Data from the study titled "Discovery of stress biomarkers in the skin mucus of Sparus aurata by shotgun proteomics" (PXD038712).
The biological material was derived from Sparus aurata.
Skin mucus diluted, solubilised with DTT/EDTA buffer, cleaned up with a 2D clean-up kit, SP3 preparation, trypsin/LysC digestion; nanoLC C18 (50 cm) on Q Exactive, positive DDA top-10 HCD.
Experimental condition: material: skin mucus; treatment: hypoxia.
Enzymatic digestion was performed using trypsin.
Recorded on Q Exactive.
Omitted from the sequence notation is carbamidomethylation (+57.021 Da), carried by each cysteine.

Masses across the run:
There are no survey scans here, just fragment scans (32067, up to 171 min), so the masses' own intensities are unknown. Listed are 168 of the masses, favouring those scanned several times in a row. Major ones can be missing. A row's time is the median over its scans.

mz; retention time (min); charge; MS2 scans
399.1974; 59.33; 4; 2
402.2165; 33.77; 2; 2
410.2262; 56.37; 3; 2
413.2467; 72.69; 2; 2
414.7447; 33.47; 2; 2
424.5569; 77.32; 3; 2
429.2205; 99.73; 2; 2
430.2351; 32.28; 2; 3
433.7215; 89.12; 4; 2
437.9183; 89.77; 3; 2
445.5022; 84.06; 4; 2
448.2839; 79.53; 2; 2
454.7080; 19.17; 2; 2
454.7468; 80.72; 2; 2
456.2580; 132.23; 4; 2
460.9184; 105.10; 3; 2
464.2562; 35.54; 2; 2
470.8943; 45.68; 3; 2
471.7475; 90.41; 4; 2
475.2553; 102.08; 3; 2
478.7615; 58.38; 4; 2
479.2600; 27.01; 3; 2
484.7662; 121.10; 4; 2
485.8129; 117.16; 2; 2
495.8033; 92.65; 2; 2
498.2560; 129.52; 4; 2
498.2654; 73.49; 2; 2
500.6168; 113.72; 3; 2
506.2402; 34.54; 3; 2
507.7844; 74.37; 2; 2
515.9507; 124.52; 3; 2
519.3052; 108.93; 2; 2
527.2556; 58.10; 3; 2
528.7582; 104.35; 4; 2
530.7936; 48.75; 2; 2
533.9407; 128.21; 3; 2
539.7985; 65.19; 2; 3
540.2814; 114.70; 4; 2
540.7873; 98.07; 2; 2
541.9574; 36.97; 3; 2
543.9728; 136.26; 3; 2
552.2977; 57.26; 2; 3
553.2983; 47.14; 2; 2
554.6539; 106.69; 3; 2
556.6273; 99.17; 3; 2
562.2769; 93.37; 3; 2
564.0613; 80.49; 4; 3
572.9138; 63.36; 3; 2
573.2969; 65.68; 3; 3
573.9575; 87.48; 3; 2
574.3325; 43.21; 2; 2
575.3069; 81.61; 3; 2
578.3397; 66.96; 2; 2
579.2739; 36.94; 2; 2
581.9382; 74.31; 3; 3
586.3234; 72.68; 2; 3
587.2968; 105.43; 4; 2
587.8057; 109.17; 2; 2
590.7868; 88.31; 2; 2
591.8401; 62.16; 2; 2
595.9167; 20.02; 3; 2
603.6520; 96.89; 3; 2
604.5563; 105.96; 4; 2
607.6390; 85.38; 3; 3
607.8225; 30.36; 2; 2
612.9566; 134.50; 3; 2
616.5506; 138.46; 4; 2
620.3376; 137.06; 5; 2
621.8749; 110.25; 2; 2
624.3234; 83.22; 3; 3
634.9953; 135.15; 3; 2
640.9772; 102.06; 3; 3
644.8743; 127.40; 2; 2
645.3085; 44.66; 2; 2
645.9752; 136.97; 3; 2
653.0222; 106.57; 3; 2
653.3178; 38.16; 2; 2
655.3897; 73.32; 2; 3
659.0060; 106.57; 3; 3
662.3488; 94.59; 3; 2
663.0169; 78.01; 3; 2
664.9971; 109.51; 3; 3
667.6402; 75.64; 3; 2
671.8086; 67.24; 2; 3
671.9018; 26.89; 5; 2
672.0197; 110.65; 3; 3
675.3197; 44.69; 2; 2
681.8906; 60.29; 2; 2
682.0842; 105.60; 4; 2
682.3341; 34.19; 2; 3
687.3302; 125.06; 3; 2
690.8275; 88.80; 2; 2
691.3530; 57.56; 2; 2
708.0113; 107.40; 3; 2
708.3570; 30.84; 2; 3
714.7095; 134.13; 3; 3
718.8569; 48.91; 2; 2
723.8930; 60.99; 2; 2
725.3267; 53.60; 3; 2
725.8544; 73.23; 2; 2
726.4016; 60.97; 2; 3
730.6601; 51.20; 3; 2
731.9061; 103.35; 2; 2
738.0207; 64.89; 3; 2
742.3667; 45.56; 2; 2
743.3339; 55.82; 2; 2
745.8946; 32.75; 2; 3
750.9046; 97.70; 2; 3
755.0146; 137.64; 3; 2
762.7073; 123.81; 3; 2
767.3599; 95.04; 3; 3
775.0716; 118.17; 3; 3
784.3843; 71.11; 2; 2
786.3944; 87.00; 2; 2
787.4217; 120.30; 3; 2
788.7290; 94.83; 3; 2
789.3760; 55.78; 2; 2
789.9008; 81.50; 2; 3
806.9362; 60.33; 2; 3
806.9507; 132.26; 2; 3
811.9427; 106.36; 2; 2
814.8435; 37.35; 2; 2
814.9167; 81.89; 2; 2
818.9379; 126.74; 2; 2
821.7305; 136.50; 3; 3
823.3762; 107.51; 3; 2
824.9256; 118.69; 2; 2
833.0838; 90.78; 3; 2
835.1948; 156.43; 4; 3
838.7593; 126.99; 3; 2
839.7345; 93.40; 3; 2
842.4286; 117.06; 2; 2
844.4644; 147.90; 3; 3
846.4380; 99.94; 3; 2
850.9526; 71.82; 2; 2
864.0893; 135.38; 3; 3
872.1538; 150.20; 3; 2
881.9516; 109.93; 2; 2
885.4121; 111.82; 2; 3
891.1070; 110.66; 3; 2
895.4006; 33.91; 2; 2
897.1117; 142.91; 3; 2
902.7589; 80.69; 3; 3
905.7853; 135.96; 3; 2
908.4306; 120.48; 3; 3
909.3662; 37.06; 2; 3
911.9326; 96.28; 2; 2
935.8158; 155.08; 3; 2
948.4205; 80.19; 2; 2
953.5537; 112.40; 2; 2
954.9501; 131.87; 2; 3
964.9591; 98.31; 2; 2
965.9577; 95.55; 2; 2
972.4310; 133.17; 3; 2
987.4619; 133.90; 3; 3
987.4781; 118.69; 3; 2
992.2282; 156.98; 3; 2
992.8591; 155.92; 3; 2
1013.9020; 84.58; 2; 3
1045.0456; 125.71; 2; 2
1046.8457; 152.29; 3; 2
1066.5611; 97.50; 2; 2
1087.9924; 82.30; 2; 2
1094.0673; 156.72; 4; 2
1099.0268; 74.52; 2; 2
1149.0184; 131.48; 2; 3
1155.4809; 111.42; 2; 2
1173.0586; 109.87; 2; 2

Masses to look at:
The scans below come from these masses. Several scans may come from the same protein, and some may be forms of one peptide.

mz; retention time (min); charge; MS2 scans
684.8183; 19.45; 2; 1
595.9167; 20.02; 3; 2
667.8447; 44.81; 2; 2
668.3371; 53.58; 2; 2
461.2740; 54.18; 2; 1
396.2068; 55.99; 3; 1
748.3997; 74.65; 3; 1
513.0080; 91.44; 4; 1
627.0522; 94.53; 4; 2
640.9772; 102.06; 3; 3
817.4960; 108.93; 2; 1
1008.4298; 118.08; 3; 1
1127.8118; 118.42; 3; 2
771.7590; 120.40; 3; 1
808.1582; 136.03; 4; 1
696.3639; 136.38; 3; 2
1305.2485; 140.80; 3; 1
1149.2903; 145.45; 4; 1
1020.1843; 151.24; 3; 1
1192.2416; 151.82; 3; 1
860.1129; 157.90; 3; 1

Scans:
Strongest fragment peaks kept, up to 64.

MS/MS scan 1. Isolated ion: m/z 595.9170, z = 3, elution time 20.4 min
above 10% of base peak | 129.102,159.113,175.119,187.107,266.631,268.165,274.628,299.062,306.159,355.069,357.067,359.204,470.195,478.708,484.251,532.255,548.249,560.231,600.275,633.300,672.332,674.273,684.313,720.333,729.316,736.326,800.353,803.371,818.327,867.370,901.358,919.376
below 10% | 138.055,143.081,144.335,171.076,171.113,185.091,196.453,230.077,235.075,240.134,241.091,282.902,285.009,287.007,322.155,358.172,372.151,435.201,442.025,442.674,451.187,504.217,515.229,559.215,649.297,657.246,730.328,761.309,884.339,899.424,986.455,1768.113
Best candidate: KNDSDNSGTM(ox)STPEMR
Confidence in the match: 99%
Close rivals: none
From: calpain-2 (U5YQL7)
What each peak is:
m/z 532.26: y4
m/z 720.33: y6
m/z 306.16: y2
m/z 803.37: y7-64
m/z 266.63: y4^2+
m/z 175.12: y1
m/z 633.30: y5
m/z 919.38: b9
m/z 901.36: b9-18
m/z 818.33: b8
m/z 867.37: y7
m/z 560.23: b5
m/z 674.27: b6
m/z 372.15: b7-18^2+
m/z 515.23: y4-17
m/z 230.08: internal-ND
m/z 451.19: b9-18^2+
m/z 235.08: internal-M(ox)S
m/z 761.31: b7
m/z 657.25: b6-17
m/z 171.08: b3-17^2+
m/z 435.20: y3
m/z 504.22: y9-18^2+
m/z 358.17: b3

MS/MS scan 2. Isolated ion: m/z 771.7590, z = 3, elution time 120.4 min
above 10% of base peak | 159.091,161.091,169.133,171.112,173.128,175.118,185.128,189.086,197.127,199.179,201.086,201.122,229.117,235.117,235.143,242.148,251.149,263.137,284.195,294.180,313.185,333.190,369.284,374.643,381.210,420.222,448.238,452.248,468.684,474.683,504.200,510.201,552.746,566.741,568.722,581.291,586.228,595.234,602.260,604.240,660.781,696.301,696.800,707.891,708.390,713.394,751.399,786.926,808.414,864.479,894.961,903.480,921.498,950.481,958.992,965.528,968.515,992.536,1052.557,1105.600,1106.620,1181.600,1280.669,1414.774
Best candidate: LGLIQSEASPVLHPSAPPVSWK
Confidence in the match: 99%
Close rivals: none
From: Alpha-aminoadipic semialdehyde synthase, mitochondrial (AASS, A0A671V437)
What each peak is:
m/z 968.52: y9
m/z 284.20: b3
m/z 713.39: y6
m/z 894.96: y17^2+
m/z 950.48: y18-17^2+
m/z 708.39: y13^2+ iso1
m/z 159.09: immonium W
m/z 171.11: b2
m/z 381.21: internal-PPVS
m/z 294.18: internal-PPV
m/z 707.89: y13^2+
m/z 420.22: y3
m/z 958.99: y18^2+
m/z 333.19: y2
m/z 1414.77: y13
m/z 786.93: y15^2+

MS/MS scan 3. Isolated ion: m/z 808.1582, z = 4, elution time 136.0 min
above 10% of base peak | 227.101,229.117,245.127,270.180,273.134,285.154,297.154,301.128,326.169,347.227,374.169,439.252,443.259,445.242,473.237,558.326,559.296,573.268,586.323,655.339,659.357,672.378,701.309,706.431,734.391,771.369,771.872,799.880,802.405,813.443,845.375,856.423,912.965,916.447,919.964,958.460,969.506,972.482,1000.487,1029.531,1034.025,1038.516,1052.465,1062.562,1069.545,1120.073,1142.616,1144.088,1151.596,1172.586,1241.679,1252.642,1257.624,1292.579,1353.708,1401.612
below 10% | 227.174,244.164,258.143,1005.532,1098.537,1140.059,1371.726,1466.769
Best candidate: VANFASQCLTAELLLGQLNSSHTDNDVRR
Confidence in the match: 90%
Close rivals: none
From: TGF-beta-activated kinase 1 and MAP3K7-binding protein 1 (TAB1, A0A671W5R9)
What each peak is:
m/z 799.88: y14^2+
m/z 856.42: y15^2+
m/z 912.97: y16^2+
m/z 1120.07: y20^2+
m/z 969.51: y17^2+
m/z 1292.58: b12
m/z 1034.03: y18^2+
m/z 659.36: y5
m/z 771.87: y13^2+ iso1
m/z 285.15: b3
m/z 1069.55: y19^2+
m/z 771.37: y13^2+
m/z 573.27: b6-17
Looks chimeric with: HYNSTLELLTTLYQERDTVK (3+), giving b2 301.13, y3 347.23, b7 845.38, b8 958.46, y8 1038.52, y9 1151.60, b10 1172.59, y10 1252.64, y12 1466.77

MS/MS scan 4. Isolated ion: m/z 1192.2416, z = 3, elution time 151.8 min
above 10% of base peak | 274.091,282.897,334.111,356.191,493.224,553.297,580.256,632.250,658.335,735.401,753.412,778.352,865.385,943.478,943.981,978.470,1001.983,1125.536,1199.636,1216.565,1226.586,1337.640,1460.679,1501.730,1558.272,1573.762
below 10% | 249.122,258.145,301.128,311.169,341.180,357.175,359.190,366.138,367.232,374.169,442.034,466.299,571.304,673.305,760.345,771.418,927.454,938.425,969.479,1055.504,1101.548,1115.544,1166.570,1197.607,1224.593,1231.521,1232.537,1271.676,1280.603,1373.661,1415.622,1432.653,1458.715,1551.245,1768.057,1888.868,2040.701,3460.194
Best candidate: ALVGTESISENDPFWNQLISFTFISPTSSGDSK
Confidence in the match: 99%
Close rivals: none
From: Dymeclin (DYM, A0A671VZQ2)
What each peak is:
m/z 865.39: y9
m/z 778.35: y8
m/z 1460.68: b14
m/z 1125.54: y11
m/z 1226.59: y12
m/z 978.47: y10
m/z 753.41: b8-18
m/z 1573.76: y15
m/z 1216.57: b12
m/z 658.34: b7
m/z 580.26: y6
m/z 493.22: y5
m/z 553.30: b6-18
m/z 356.19: internal-NQL
m/z 1373.66: y13
m/z 673.31: internal-PFWNQ
m/z 571.30: b6
m/z 1101.55: b11
m/z 969.48: b10-18
m/z 301.13: internal-WN
m/z 771.42: b8
m/z 760.35: y8-18
m/z 1888.87: b17
m/z 258.15: internal-VGT
m/z 249.12: internal-FT

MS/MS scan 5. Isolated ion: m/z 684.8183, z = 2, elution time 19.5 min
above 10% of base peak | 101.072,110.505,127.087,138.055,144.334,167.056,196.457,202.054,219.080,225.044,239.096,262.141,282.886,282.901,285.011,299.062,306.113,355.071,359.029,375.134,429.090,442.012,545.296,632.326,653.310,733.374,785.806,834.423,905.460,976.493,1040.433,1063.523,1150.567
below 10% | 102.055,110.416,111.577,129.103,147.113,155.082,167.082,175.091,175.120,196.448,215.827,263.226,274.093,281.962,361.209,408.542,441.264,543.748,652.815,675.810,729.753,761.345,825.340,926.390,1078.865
Best candidate: AM(ox)SSAATTSPSVDK
Confidence in the match: 99%
Close rivals: none
From: Serine/threonine protein phosphatase 2A regulatory subunit (PPP2R5E, A0A671WVX3)
What each peak is:
m/z 1150.57: y12
m/z 219.08: b2
m/z 834.42: y8
m/z 905.46: y9
m/z 545.30: y5
m/z 976.49: y10
m/z 375.13: b4-18
m/z 262.14: y2
m/z 733.37: y7
m/z 1063.52: y11
m/z 632.33: y6
m/z 306.11: b3
m/z 155.08: b2-64
m/z 147.11: y1
m/z 675.81: parent-18^2+
m/z 361.21: y3
m/z 129.10: y1-18

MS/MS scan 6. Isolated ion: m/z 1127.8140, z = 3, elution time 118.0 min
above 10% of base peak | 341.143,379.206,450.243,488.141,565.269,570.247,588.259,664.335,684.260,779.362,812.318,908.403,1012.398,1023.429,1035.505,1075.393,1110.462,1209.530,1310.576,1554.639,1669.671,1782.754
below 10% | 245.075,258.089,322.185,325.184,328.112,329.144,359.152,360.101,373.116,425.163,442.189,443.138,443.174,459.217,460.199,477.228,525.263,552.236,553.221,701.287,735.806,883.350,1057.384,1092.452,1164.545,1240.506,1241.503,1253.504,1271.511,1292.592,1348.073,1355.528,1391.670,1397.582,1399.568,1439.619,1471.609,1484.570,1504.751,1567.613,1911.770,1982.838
Best candidate: QTETQPCDDPVQAELDDETVSDEDVDAGFR
Confidence in the match: 99%
Close rivals: none
From: calpain-2 (U5YQL7)
What each peak is:
m/z 1110.46: y10
m/z 450.24: y4
m/z 488.14: internal-PCDD
m/z 1209.53: y11
m/z 588.26: b5
m/z 565.27: y5
m/z 570.25: b5-18
m/z 1023.43: y9
m/z 1310.58: y12
m/z 908.40: y8
m/z 664.34: y6
m/z 379.21: y3
m/z 1669.67: y15
m/z 779.36: y7
m/z 684.26: internal-PCDDPV
m/z 1075.39: b9
m/z 1554.64: y14
m/z 1782.75: y16
m/z 341.14: b3-18
m/z 460.20: b4
m/z 443.17: b4-17
m/z 1271.51: b11
m/z 442.19: b4-18
m/z 1439.62: y13
m/z 325.18: internal-PVQ
m/z 359.15: b3
m/z 1057.38: b9-18
m/z 525.26: internal-PVQAE
m/z 329.14: internal-QAE
m/z 1397.58: y25^2+
m/z 1399.57: b12
m/z 373.12: internal-PCD
m/z 1982.84: y18
m/z 328.11: internal-DDP
m/z 1253.50: b11-18
m/z 258.09: internal-PC
m/z 245.08: internal-DE
m/z 1092.45: y10-18
m/z 322.19: y2
m/z 360.10: internal-DDE

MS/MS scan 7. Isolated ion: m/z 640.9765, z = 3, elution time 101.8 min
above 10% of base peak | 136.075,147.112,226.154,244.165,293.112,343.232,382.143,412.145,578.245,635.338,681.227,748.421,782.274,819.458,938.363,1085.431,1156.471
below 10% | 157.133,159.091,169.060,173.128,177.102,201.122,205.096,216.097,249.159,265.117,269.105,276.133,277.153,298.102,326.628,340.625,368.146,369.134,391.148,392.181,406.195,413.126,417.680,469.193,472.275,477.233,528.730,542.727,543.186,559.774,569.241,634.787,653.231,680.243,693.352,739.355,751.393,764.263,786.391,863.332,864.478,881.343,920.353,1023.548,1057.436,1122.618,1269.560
Best candidate: QGEDMHTVGFAIYEVPK
Confidence in the match: 99%
Close rivals: none
From: calpain-2 (U5YQL7)
What each peak is:
m/z 244.17: y2
m/z 136.08: immonium Y
m/z 635.34: y5
m/z 938.36: b9-17
m/z 147.11: y1
m/z 293.11: internal-YE
m/z 226.15: y2-18
m/z 343.23: y3
m/z 412.15: b4-18
m/z 748.42: y6
m/z 1085.43: b10-17
m/z 782.27: b7-17
m/z 1156.47: b11-17
m/z 578.25: b11-18^2+
m/z 819.46: y7
m/z 681.23: b6-17
m/z 391.15: b7-18^2+
m/z 340.63: b6-18^2+
m/z 1023.55: y9
m/z 406.20: internal-IYE
m/z 472.28: y4
m/z 543.19: b5-18
m/z 177.10: internal-GF-28
m/z 477.23: internal-AIYE
m/z 881.34: b8-17
m/z 469.19: b9-18^2+
m/z 169.06: b2-17
m/z 249.16: internal-IY-28
m/z 413.13: b4-17
m/z 277.15: internal-IY
m/z 542.73: b10-18^2+
m/z 298.10: b3-17
m/z 265.12: internal-YE-28
m/z 205.10: internal-GF
m/z 269.11: internal-MH
m/z 392.18: internal-YEV
m/z 173.13: internal-TV-28
m/z 1269.56: b12-17
m/z 276.13: internal-GFA
m/z 634.79: b12-18^2+
m/z 680.24: b6-18
m/z 1122.62: y10
m/z 201.12: internal-TV

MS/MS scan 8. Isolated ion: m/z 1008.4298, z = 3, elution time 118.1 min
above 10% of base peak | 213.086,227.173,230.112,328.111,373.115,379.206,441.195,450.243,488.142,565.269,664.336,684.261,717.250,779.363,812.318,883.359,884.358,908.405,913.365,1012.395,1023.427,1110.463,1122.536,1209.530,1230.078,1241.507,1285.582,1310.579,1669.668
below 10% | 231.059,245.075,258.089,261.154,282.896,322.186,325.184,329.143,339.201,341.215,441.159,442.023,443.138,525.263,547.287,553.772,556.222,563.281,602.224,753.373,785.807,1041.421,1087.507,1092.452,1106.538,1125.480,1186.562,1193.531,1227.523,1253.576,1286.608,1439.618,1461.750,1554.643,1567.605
Relative to scan 6, the neutral mass is about 358.15 Da lighter. The peaks in common include that scan's y8, y9, y10, y11, y12, y13, y14 and y15. Moved by the same mass: scan 6's b5 to 230.11 (b2 here), b9 to 717.25 (b6 here), b11 to 913.37 (b8 here), b12 to 1041.42 (b9 here).
Best candidate: TQPCDDPVQAELDDETVSDEDVDAGFR
Confidence in the match: 99%
Close rivals: none
From: calpain-2 (U5YQL7)
What each peak is:
m/z 1110.46: y10
m/z 488.14: internal-PCDD
m/z 450.24: y4
m/z 1209.53: y11
m/z 1023.43: y9
m/z 1310.58: y12
m/z 664.34: y6
m/z 213.09: b2-17
m/z 908.41: y8
m/z 684.26: internal-PCDDPV
m/z 565.27: y5
m/z 230.11: b2
m/z 779.36: y7
m/z 913.37: b8
m/z 1241.51: b11
m/z 379.21: y3
m/z 328.11: internal-DDP
m/z 373.12: internal-PCD
m/z 1669.67: y15
m/z 717.25: b6
m/z 1041.42: b9
m/z 1554.64: y14
m/z 258.09: internal-PC
m/z 245.08: internal-DE
m/z 1439.62: y13
m/z 325.18: internal-PVQ
m/z 322.19: y2
m/z 602.22: b5
m/z 525.26: internal-PVQAE
m/z 1092.45: y10-18
m/z 231.06: internal-DD
m/z 1567.61: b14-17
m/z 329.14: internal-QAE

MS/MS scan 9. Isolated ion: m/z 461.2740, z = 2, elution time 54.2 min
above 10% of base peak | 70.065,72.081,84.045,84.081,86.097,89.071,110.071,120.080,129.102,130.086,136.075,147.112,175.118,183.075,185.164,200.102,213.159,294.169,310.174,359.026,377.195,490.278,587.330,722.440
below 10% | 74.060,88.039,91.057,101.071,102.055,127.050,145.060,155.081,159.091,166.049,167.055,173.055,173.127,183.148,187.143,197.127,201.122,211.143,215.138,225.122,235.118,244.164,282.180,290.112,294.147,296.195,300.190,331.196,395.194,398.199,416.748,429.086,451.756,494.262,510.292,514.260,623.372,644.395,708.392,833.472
Best candidate: AQVISLYK
Confidence in the match: 99%
Close rivals: none
From: Complex 1 LYR protein domain-containing protein (lyrm4, A0A671WQ45)
What each peak is:
m/z 86.10: immonium L/I
m/z 136.08: immonium Y
m/z 72.08: immonium V
m/z 200.10: b2
m/z 185.16: internal-VI-28
m/z 147.11: y1
m/z 129.10: y1-18
m/z 84.08: immonium K-17
m/z 183.08: b2-17
m/z 130.09: y1-17
m/z 722.44: y6
m/z 84.05: immonium Q-17
m/z 310.17: y2
m/z 213.16: internal-VI
m/z 101.07: immonium Q
m/z 510.29: y4
m/z 623.37: y5
m/z 282.18: internal-VIS-18
m/z 201.12: internal-IS
m/z 173.13: internal-IS-28
m/z 416.75: y7-18^2+
m/z 300.19: internal-VIS
m/z 833.47: y7-17

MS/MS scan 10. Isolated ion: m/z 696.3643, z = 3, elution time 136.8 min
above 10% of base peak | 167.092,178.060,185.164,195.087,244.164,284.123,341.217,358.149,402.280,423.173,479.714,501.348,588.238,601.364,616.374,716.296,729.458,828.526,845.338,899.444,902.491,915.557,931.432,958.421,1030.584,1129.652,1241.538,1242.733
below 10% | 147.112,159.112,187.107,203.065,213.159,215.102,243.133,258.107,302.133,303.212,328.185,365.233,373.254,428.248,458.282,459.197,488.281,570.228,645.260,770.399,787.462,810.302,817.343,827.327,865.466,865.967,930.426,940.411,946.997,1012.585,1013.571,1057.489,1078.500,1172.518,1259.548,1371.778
Best candidate: GHYTEGAELVDSVLDVVRK
Confidence in the match: 99%
Close rivals: none
From: Tubulin beta chain (A0A671YHJ9)
What each peak is:
m/z 845.34: b8
m/z 1030.58: y9
m/z 729.46: y6
m/z 195.09: b2
m/z 958.42: b9
m/z 616.37: y5
m/z 915.56: y8
m/z 501.35: y4
m/z 1129.65: y10
m/z 716.30: b7
m/z 358.15: b3
m/z 828.53: y7
m/z 167.09: a2
m/z 479.71: b9^2+
m/z 402.28: y3
m/z 1242.73: y11
m/z 185.16: internal-LV-28
m/z 1241.54: b12-18
m/z 423.17: b8^2+
m/z 284.12: internal-VDS-18
m/z 588.24: b5
m/z 645.26: b6
m/z 365.23: y6^2+
m/z 827.33: b8-18
m/z 328.19: internal-LVD
m/z 1057.49: b10
m/z 940.41: b9-18
m/z 302.13: internal-VDS
m/z 303.21: y2
m/z 1259.55: b12
m/z 215.10: internal-VD
m/z 947.00: y17^2+
m/z 865.97: y16^2+ iso1
m/z 459.20: b4
m/z 187.11: internal-SV
m/z 1371.78: y12
m/z 213.16: internal-LV
m/z 458.28: y8^2+
m/z 159.11: internal-SV-28
m/z 930.43: a9
m/z 865.47: y16^2+
m/z 817.34: a8
m/z 570.23: b5-18
m/z 147.11: y1
m/z 258.11: internal-EGA
m/z 1172.52: b11
m/z 243.13: internal-EL
m/z 203.07: internal-DS

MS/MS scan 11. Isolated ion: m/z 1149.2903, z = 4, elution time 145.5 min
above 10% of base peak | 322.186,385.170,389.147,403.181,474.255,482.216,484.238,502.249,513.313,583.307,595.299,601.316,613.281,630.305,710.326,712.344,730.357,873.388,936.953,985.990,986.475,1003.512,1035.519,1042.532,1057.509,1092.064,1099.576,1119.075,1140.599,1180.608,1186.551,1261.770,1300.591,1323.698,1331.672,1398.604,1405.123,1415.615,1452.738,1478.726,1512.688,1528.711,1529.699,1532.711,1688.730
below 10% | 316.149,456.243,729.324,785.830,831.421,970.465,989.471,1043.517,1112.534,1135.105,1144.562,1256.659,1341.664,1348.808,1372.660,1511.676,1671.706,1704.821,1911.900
Best candidate: VSDTVVEPYNATLSVHQLLENTDETFCIDNEALYDICFR via the M+3 peak
Confidence in the match: 60%
Close rivals: VSDTVVEPYN(deam)ATLSVHQLLENTDETFCIDNEALYDICFR via the M+2 peak (15%); VSDTVVEPYNATLSVHQLLEN(deam)TDETFCIDNEALYDICFR via the M+2 peak (10%); anything else (15%)
From: a variant or close relative of Tubulin beta chain (A0A671YHJ9)
What each peak is (best match):
m/z 873.39: y6
m/z 986.48: y7
m/z 1057.51: y8
m/z 482.22: y3
m/z 710.33: y5
m/z 385.17: b4-18
m/z 502.25: b5
m/z 1415.62: y11
m/z 403.18: b4
m/z 595.30: y4
m/z 484.24: b5-18
m/z 1300.59: y10
m/z 1688.73: y13
m/z 1528.71: y12
m/z 712.34: b7-18
m/z 1186.55: y9
m/z 322.19: y2
m/z 601.32: b6
m/z 389.15: internal-CID
m/z 1398.60: y11-17
m/z 730.36: b7
m/z 474.26: a5
m/z 1512.69: y12-17 iso1
m/z 583.31: b6-18
m/z 316.15: internal-DTV
m/z 1511.68: y12-17
m/z 1372.66: b13-17
m/z 1671.71: y13-17

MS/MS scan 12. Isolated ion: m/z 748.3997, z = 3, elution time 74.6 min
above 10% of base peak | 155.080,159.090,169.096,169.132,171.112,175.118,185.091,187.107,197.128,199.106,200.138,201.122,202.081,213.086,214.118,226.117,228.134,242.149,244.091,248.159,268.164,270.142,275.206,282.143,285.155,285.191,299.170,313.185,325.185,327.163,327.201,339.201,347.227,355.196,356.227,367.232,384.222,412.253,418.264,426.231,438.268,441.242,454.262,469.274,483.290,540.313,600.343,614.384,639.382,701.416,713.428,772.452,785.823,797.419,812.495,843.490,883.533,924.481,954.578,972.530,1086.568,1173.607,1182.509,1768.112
Best candidate: AVAAAVGVSGTSVSNEAASPVAVTK
Confidence in the match: 99%
Close rivals: none
From: Sp1 transcription factor (SP1, A0A671Y697)
What each peak is:
m/z 772.45: y8
m/z 701.42: y7
m/z 171.11: b2
m/z 384.22: b5
m/z 843.49: y9
m/z 614.38: y6
m/z 313.19: b4
m/z 242.15: b3
m/z 1173.61: y12
m/z 248.16: y2
m/z 268.16: internal-PVA
m/z 972.53: y10
m/z 540.31: b7
m/z 299.17: internal-AAVG
m/z 197.13: internal-PV
m/z 483.29: b6
m/z 202.08: internal-SN
m/z 367.23: internal-PVAV
m/z 214.12: internal-AAA
m/z 418.26: y4
m/z 639.38: b8
m/z 347.23: y3
m/z 228.13: internal-AVG
m/z 355.20: internal-ASPV
m/z 169.10: internal-VS-18
m/z 356.23: a5
m/z 1086.57: y11
m/z 327.20: internal-AVGV
m/z 244.09: internal-NE
m/z 285.19: a4
m/z 185.09: internal-SP
m/z 201.12: y4-17^2+
m/z 169.13: internal-PV-28
m/z 187.11: internal-VS
m/z 327.16: internal-AASP

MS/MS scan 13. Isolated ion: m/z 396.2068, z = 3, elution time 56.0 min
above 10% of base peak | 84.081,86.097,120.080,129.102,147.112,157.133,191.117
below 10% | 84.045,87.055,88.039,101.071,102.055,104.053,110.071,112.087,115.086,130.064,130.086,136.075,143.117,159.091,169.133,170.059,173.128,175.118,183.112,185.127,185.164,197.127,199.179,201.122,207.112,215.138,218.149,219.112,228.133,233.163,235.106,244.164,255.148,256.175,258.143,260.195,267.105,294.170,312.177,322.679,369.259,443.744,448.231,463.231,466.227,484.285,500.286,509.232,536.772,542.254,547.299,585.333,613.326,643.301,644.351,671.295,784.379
Best candidate: ALAFLEHEEK
Confidence in the match: 99%
Close rivals: none
From: Extended synaptotagmin 2 (ESYT2, A0A671Z2Z0)
What each peak is:
m/z 86.10: immonium L/I
m/z 120.08: immonium F
m/z 157.13: a2
m/z 84.08: immonium K-17
m/z 129.10: y1-18
m/z 147.11: y1
m/z 191.12: internal-AF-28
m/z 110.07: immonium H
m/z 130.09: y1-17
m/z 84.05: immonium E-18
m/z 102.06: immonium E
m/z 185.13: b2
m/z 784.38: y6
m/z 671.30: y5
m/z 219.11: internal-AF
m/z 542.25: y4
m/z 466.23: y7^2+
m/z 267.11: internal-EH
m/z 509.23: internal-LEHE
m/z 258.14: y2-18
Looks chimeric with: RVLDELNMAK (3+), giving y2 218.15, b2 256.18, b3 369.26, y4 463.23, b4 484.29, b5 613.33

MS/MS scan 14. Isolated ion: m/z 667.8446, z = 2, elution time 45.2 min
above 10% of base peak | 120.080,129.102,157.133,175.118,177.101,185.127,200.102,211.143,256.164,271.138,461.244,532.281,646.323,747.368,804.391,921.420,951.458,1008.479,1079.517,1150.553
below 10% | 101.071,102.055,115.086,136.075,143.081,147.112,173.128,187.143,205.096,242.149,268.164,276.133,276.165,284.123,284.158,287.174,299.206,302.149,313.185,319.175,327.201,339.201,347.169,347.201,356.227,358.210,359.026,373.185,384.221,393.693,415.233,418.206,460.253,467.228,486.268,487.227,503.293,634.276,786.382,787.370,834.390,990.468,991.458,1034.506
Best candidate: ALAAGFGTNANATR
Confidence in the match: 99%
Close rivals: none
From: calpain-2 (U5YQL7)
What each peak is:
m/z 804.39: y8
m/z 185.13: b2
m/z 1008.48: y10
m/z 256.16: b3
m/z 157.13: a2
m/z 951.46: y9
m/z 1079.52: y11
m/z 1150.55: y12
m/z 120.08: immonium F
m/z 747.37: y7
m/z 646.32: y6
m/z 175.12: y1
m/z 532.28: y5
m/z 200.10: internal-AAG
m/z 461.24: y4
m/z 177.10: internal-GF-28
m/z 143.08: internal-AA
m/z 115.09: internal-AA-28
m/z 313.19: internal-LAAG
m/z 347.20: y3
m/z 276.17: y2
m/z 327.20: b4
m/z 347.17: internal-AAGF
m/z 356.23: a5
m/z 991.46: y10-17
m/z 393.69: y8-18^2+
m/z 384.22: b5
m/z 787.37: y8-17
m/z 467.23: y9-18^2+
m/z 205.10: internal-GF
m/z 276.13: internal-AGF
m/z 990.47: y10-18
m/z 299.21: a4

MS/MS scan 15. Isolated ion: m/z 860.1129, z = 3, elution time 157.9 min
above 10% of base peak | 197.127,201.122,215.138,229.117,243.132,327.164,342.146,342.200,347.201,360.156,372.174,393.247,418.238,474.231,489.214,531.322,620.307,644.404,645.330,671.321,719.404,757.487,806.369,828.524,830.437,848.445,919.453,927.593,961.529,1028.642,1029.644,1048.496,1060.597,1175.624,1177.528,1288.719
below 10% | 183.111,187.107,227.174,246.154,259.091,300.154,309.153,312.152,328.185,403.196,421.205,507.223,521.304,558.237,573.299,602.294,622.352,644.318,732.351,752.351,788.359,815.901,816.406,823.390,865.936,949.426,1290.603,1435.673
Best candidate: EVMFLGELEEILDVIEPTQFVK
Confidence in the match: 99%
Close rivals: none
From: Serine/threonine protein phosphatase 2A regulatory subunit (PPP2R5E, A0A671WVX3)
What each peak is:
m/z 719.40: y6
m/z 961.53: y8
m/z 848.45: y7
m/z 1175.62: y10
m/z 229.12: b2
m/z 201.12: a2
m/z 1177.53: b10
m/z 830.44: y14^2+
m/z 243.13: internal-EL
m/z 1048.50: b9
m/z 474.23: internal-PTQF
m/z 327.16: internal-PTQ
m/z 806.37: b7
m/z 342.15: b3-18
m/z 1060.60: y9
m/z 215.14: internal-EL-28
m/z 489.21: b4-18
m/z 360.16: b3
m/z 372.17: internal-ELE
m/z 919.45: b8
m/z 342.20: internal-ILD
m/z 197.13: y3^2+
m/z 620.31: b5
m/z 393.25: y3
m/z 300.15: internal-LGE
m/z 507.22: b4
m/z 573.30: internal-PTQFV
m/z 259.09: internal-EE
m/z 602.29: b5-18
m/z 521.30: y4
m/z 309.15: internal-PTQ-18
m/z 328.19: internal-LDV
m/z 622.35: y5
m/z 227.17: internal-IL
m/z 788.36: b7-18
Looks chimeric with: VGYTPDVLTDATAELTVALLLATAR (3+), giving y2 246.15, y3 347.20, y4 418.24, b4 421.21, y5 531.32, y6 644.40, b7 732.35, y7 757.49, y8 828.52, y9 927.59, y10 1028.64

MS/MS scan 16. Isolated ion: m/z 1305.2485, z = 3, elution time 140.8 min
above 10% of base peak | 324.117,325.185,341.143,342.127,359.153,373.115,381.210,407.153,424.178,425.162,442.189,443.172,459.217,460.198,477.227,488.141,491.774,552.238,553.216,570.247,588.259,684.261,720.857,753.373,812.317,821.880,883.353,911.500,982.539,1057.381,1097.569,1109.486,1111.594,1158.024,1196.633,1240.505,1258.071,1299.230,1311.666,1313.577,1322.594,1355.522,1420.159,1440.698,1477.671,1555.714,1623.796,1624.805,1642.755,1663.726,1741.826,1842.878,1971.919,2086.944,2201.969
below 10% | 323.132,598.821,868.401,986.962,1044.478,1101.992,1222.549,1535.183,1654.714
Against scan 6, this peptide measures about 532.30 Da heavier. Shared peaks include scan 6's b3, b4 and b5. Moved by the same mass: scan 6's y3 to 911.50 (y8 here), y4 to 982.54 (y9 here), y5 to 1097.57 (y10 here), y6 to 1196.63 (y11 here), y7 to 1311.67 (y12 here).
Best candidate: QTETQPCDDPVQAELDDETVSDEDVDAGFRGLFSK
Confidence in the match: 99%
Close rivals: none
From: calpain-2 (U5YQL7)
What each peak is:
m/z 1663.73: y30^2+
m/z 488.14: internal-PCDD
m/z 1420.16: y26^2+
m/z 982.54: y9
m/z 570.25: b5-18
m/z 1642.76: y15
m/z 341.14: b3-18
m/z 442.19: b4-18
m/z 1440.70: y13
m/z 588.26: b5
m/z 1196.63: y11
m/z 359.15: b3
m/z 1097.57: y10
m/z 443.17: b4-17
m/z 911.50: y8
m/z 2086.94: y19
m/z 491.77: y9^2+
m/z 1258.07: y23^2+
m/z 1971.92: y18
m/z 373.12: internal-PCD
m/z 460.20: b4
m/z 684.26: internal-PCDDPV
m/z 1158.02: y21^2+
m/z 1477.67: y27^2+
m/z 821.88: y15^2+
m/z 1299.23: parent-18^3+
m/z 325.19: internal-PVQ
m/z 342.13: b3-17
m/z 2201.97: y20
m/z 1741.83: y16
m/z 381.21: y3
m/z 1842.88: y17
m/z 1311.67: y12
m/z 1057.38: b9-18
m/z 720.86: y13^2+
m/z 1313.58: y24-17^2+
m/z 1555.71: y14
m/z 1222.55: y22^2+
m/z 1535.18: y28^2+
m/z 598.82: y11^2+
m/z 1654.71: y30-18^2+

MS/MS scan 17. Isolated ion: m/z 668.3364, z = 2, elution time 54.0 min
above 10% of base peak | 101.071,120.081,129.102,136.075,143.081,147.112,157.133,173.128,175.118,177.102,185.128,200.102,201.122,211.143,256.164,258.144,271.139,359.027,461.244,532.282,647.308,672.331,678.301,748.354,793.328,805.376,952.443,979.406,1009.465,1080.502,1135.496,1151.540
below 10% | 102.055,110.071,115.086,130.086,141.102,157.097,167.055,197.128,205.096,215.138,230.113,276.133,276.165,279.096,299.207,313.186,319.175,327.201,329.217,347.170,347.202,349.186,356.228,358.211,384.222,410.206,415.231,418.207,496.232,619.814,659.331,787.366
Against scan 14, the neutral mass is about 0.98 Da heavier. Recurring here: scan 14's b3, b4, b5, y1, y2, y3, y4 and y5. Moved by the same mass: scan 14's y6 to 647.31, y7 to 748.35, y8 to 805.38, y9 to 952.44, y10 to 1009.47.
Best candidate: ALAAGFGTN(deam)ANATR
Confidence in the match: 99%
Close rivals: none
From: calpain-2 (U5YQL7)
What each peak is:
m/z 185.13: b2
m/z 805.38: y8
m/z 256.16: b3
m/z 532.28: y5
m/z 1009.47: y10
m/z 157.13: a2
m/z 647.31: y6
m/z 120.08: immonium F
m/z 952.44: y9
m/z 1080.50: y11
m/z 175.12: y1
m/z 1151.54: y12
m/z 748.35: y7
m/z 200.10: internal-AAG
m/z 143.08: internal-AA
m/z 461.24: y4
m/z 177.10: internal-GF-28
m/z 115.09: internal-AA-28
m/z 205.10: internal-GF
m/z 347.17: internal-AAGF
m/z 313.19: internal-LAAG
m/z 787.37: b9-17
m/z 496.23: y10-18^2+
m/z 347.20: y3
m/z 384.22: b5
m/z 327.20: b4
m/z 276.17: y2
m/z 356.23: a5
m/z 299.21: a4
m/z 276.13: internal-AGF
m/z 659.33: parent-18^2+

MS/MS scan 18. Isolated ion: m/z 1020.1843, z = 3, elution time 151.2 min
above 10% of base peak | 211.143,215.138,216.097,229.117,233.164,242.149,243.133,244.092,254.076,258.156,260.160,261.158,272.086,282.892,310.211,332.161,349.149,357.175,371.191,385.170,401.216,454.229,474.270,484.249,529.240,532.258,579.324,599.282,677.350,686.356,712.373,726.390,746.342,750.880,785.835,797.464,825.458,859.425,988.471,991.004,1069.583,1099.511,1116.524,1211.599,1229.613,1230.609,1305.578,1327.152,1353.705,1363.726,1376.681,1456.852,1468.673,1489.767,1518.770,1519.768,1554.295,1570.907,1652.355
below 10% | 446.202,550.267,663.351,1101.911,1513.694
Best candidate: IISHQFVPFSNTFIYNAMSQTSATLQL
Confidence in the match: 90%
Close rivals: none
From: NEDD8-activating enzyme E1 regulatory subunit (NAE1, A0A671TL69)
What each peak is:
m/z 825.46: b7
m/z 242.15: y2-18
m/z 243.13: y2-17
m/z 260.16: y2
m/z 726.39: b6
m/z 686.36: b12^2+
m/z 579.32: b5
m/z 332.16: internal-PFS
m/z 1069.58: b9
m/z 677.35: b12-18^2+
m/z 1519.77: b13 iso1
m/z 1518.77: b13
m/z 797.46: a7
m/z 349.15: internal-FSN
m/z 750.88: b13-18^2+
m/z 446.20: internal-PFSN

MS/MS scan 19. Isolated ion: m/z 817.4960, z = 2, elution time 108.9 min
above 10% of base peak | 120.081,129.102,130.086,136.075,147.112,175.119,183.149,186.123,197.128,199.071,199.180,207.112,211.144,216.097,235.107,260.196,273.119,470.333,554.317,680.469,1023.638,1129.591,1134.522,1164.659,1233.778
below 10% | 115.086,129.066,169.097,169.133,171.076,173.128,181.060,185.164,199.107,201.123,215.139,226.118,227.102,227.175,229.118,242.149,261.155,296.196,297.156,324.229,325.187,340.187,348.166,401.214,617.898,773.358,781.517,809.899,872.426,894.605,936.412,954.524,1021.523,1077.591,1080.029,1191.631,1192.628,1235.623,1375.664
Best candidate: SQGKPIELTPLPLLK
Confidence in the match: 99%
Close rivals: none
From: Serine/threonine protein phosphatase 2A regulatory subunit (PPP2R5E, A0A671WVX3)
What each peak is:
m/z 129.10: y1-18
m/z 1233.78: y11
m/z 216.10: b2
m/z 470.33: y4
m/z 147.11: y1
m/z 680.47: y6
m/z 273.12: b3
m/z 130.09: y1-17
m/z 260.20: y2
m/z 1023.64: y9
m/z 1164.66: b11
m/z 554.32: internal-PIELT
m/z 199.07: b2-17
m/z 954.52: b9
m/z 340.19: internal-PIE
m/z 324.23: internal-LPL
m/z 401.21: b4
m/z 894.61: y8
m/z 781.52: y7

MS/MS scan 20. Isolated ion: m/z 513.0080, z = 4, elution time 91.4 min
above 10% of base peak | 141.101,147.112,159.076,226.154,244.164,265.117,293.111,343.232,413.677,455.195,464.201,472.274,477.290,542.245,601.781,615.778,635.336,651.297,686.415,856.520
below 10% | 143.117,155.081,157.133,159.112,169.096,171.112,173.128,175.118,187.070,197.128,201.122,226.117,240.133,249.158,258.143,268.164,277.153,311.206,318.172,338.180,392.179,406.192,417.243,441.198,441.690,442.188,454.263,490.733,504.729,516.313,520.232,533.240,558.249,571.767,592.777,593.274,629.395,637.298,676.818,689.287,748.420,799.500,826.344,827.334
Relative to scan 7, the neutral mass is about 128.10 Da heavier. Shared peaks include that scan's y1, y2, y3, y4, y5 and y6.
Best candidate: KQGEDMHTVGFAIYEVPK
Confidence in the match: 99%
Close rivals: none
From: calpain-2 (U5YQL7)
What each peak is:
m/z 244.16: y2
m/z 635.34: y5
m/z 542.25: b10^2+
m/z 615.78: b11^2+
m/z 464.20: b8^2+
m/z 651.30: b12^2+
m/z 147.11: y1
m/z 293.11: internal-YE
m/z 343.23: y3
m/z 226.15: y2-18
m/z 472.27: y4
m/z 159.08: internal-GE-28
m/z 455.20: b8-18^2+
m/z 413.68: b7^2+
m/z 265.12: internal-YE-28
m/z 201.12: internal-TV
m/z 504.73: b9-18^2+
m/z 748.42: y6
m/z 318.17: y5^2+
m/z 558.25: b5
m/z 173.13: internal-TV-28
m/z 454.26: y4-18
m/z 689.29: b6
m/z 533.24: b10-18^2+
m/z 249.16: internal-IY-28
m/z 240.13: b2-17
m/z 826.34: b7
m/z 406.19: internal-IYE
m/z 187.07: internal-GE
m/z 338.18: internal-HTV
m/z 392.18: internal-YEV
m/z 277.15: internal-IY
m/z 197.13: internal-VP
m/z 258.14: internal-TVG

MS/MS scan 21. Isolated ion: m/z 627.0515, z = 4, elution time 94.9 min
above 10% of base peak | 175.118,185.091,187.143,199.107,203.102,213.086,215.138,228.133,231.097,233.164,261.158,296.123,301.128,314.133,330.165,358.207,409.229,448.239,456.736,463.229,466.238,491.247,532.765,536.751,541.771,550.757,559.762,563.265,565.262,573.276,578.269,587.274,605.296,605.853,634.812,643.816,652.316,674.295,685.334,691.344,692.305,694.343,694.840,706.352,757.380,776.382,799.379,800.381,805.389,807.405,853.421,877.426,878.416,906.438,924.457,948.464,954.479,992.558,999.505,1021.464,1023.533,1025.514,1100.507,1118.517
Best candidate: HYNRVELCTLTPDTIEDDSVK
Confidence in the match: 99%
Close rivals: none
From: calpain-2 (U5YQL7)
What each peak is:
m/z 692.31: y6
m/z 587.27: b9^2+
m/z 578.27: b9-18^2+
m/z 213.09: internal-PD
m/z 536.75: b8^2+
m/z 1118.52: y10
m/z 906.44: y8
m/z 694.84: b11^2+ iso1
m/z 694.34: b11^2+
m/z 314.13: internal-TPD
m/z 1021.46: y9
m/z 563.27: y5
m/z 643.82: b10^2+
m/z 805.39: y7
m/z 215.14: internal-TL
m/z 187.14: internal-TL-28
m/z 559.76: y10^2+
m/z 685.33: b11-18^2+
m/z 456.74: b7^2+
m/z 605.30: b15^3+
m/z 185.09: internal-PD-28
m/z 800.38: b13^2+
m/z 463.23: b11^3+
m/z 634.81: b10-18^2+
m/z 296.12: internal-TPD-18
m/z 199.11: internal-TP
m/z 550.76: y10-18^2+
m/z 448.24: y4
m/z 301.13: b2
m/z 674.30: y6-18
m/z 799.38: b6
m/z 330.17: internal-DTI
m/z 1100.51: y10-18

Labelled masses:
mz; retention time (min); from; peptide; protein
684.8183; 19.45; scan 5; AM(ox)SSAATTSPSVDK; PPP2R5E
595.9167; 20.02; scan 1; KNDSDNSGTM(ox)STPEMR; calpain-2 (U5YQL7)
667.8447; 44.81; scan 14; ALAAGFGTNANATR; calpain-2 (U5YQL7)
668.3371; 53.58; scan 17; ALAAGFGTN(deam)ANATR; calpain-2 (U5YQL7)
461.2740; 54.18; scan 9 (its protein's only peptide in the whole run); AQVISLYK; lyrm4 (rests on one peptide)
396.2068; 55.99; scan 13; ALAFLEHEEK; ESYT2
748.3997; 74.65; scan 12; AVAAAVGVSGTSVSNEAASPVAVTK; SP1
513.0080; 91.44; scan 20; KQGEDMHTVGFAIYEVPK; calpain-2 (U5YQL7)
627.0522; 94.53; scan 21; HYNRVELCTLTPDTIEDDSVK; calpain-2 (U5YQL7)
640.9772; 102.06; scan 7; QGEDMHTVGFAIYEVPK; calpain-2 (U5YQL7)
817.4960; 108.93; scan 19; SQGKPIELTPLPLLK; PPP2R5E
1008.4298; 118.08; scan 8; TQPCDDPVQAELDDETVSDEDVDAGFR; calpain-2 (U5YQL7)
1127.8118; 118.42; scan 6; QTETQPCDDPVQAELDDETVSDEDVDAGFR; calpain-2 (U5YQL7)
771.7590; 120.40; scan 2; LGLIQSEASPVLHPSAPPVSWK; AASS
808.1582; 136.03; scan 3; VANFASQCLTAELLLGQLNSSHTDNDVRR; TAB1
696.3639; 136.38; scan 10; GHYTEGAELVDSVLDVVRK; Tubulin beta chain (A0A671YHJ9)
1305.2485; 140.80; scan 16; QTETQPCDDPVQAELDDETVSDEDVDAGFRGLFSK; calpain-2 (U5YQL7)
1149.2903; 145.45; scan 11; VSDTVVEPYNATLSVHQLLENTDETFCIDNEALYDICFR via the M+3 peak (uncertain); a variant or close relative of Tubulin beta chain (A0A671YHJ9)
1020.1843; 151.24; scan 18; IISHQFVPFSNTFIYNAMSQTSATLQL; NAE1
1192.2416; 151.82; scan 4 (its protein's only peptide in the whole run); ALVGTESISENDPFWNQLISFTFISPTSSGDSK; DYM (rests on one peptide)
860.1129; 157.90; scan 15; EVMFLGELEEILDVIEPTQFVK; PPP2R5E

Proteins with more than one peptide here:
- Scans 1, 6, 7, 8, 14, 16, 17, 20 and 21: 8 peptides of calpain-2 (U5YQL7). These scans cover residues 13-26, 331-351, 418-435, 503-537 and 610-625 of its 697 residues.
- Scans 5, 15 and 19: 3 peptides of Serine/threonine protein phosphatase 2A regulatory subunit (PPP2R5E, A0A671WVX3). These scans cover residues 12-25, 50-64 and 330-351 of its 479 residues.
- Scans 10 and 11: 2 peptides of Tubulin beta chain (A0A671YHJ9) or of its close relatives.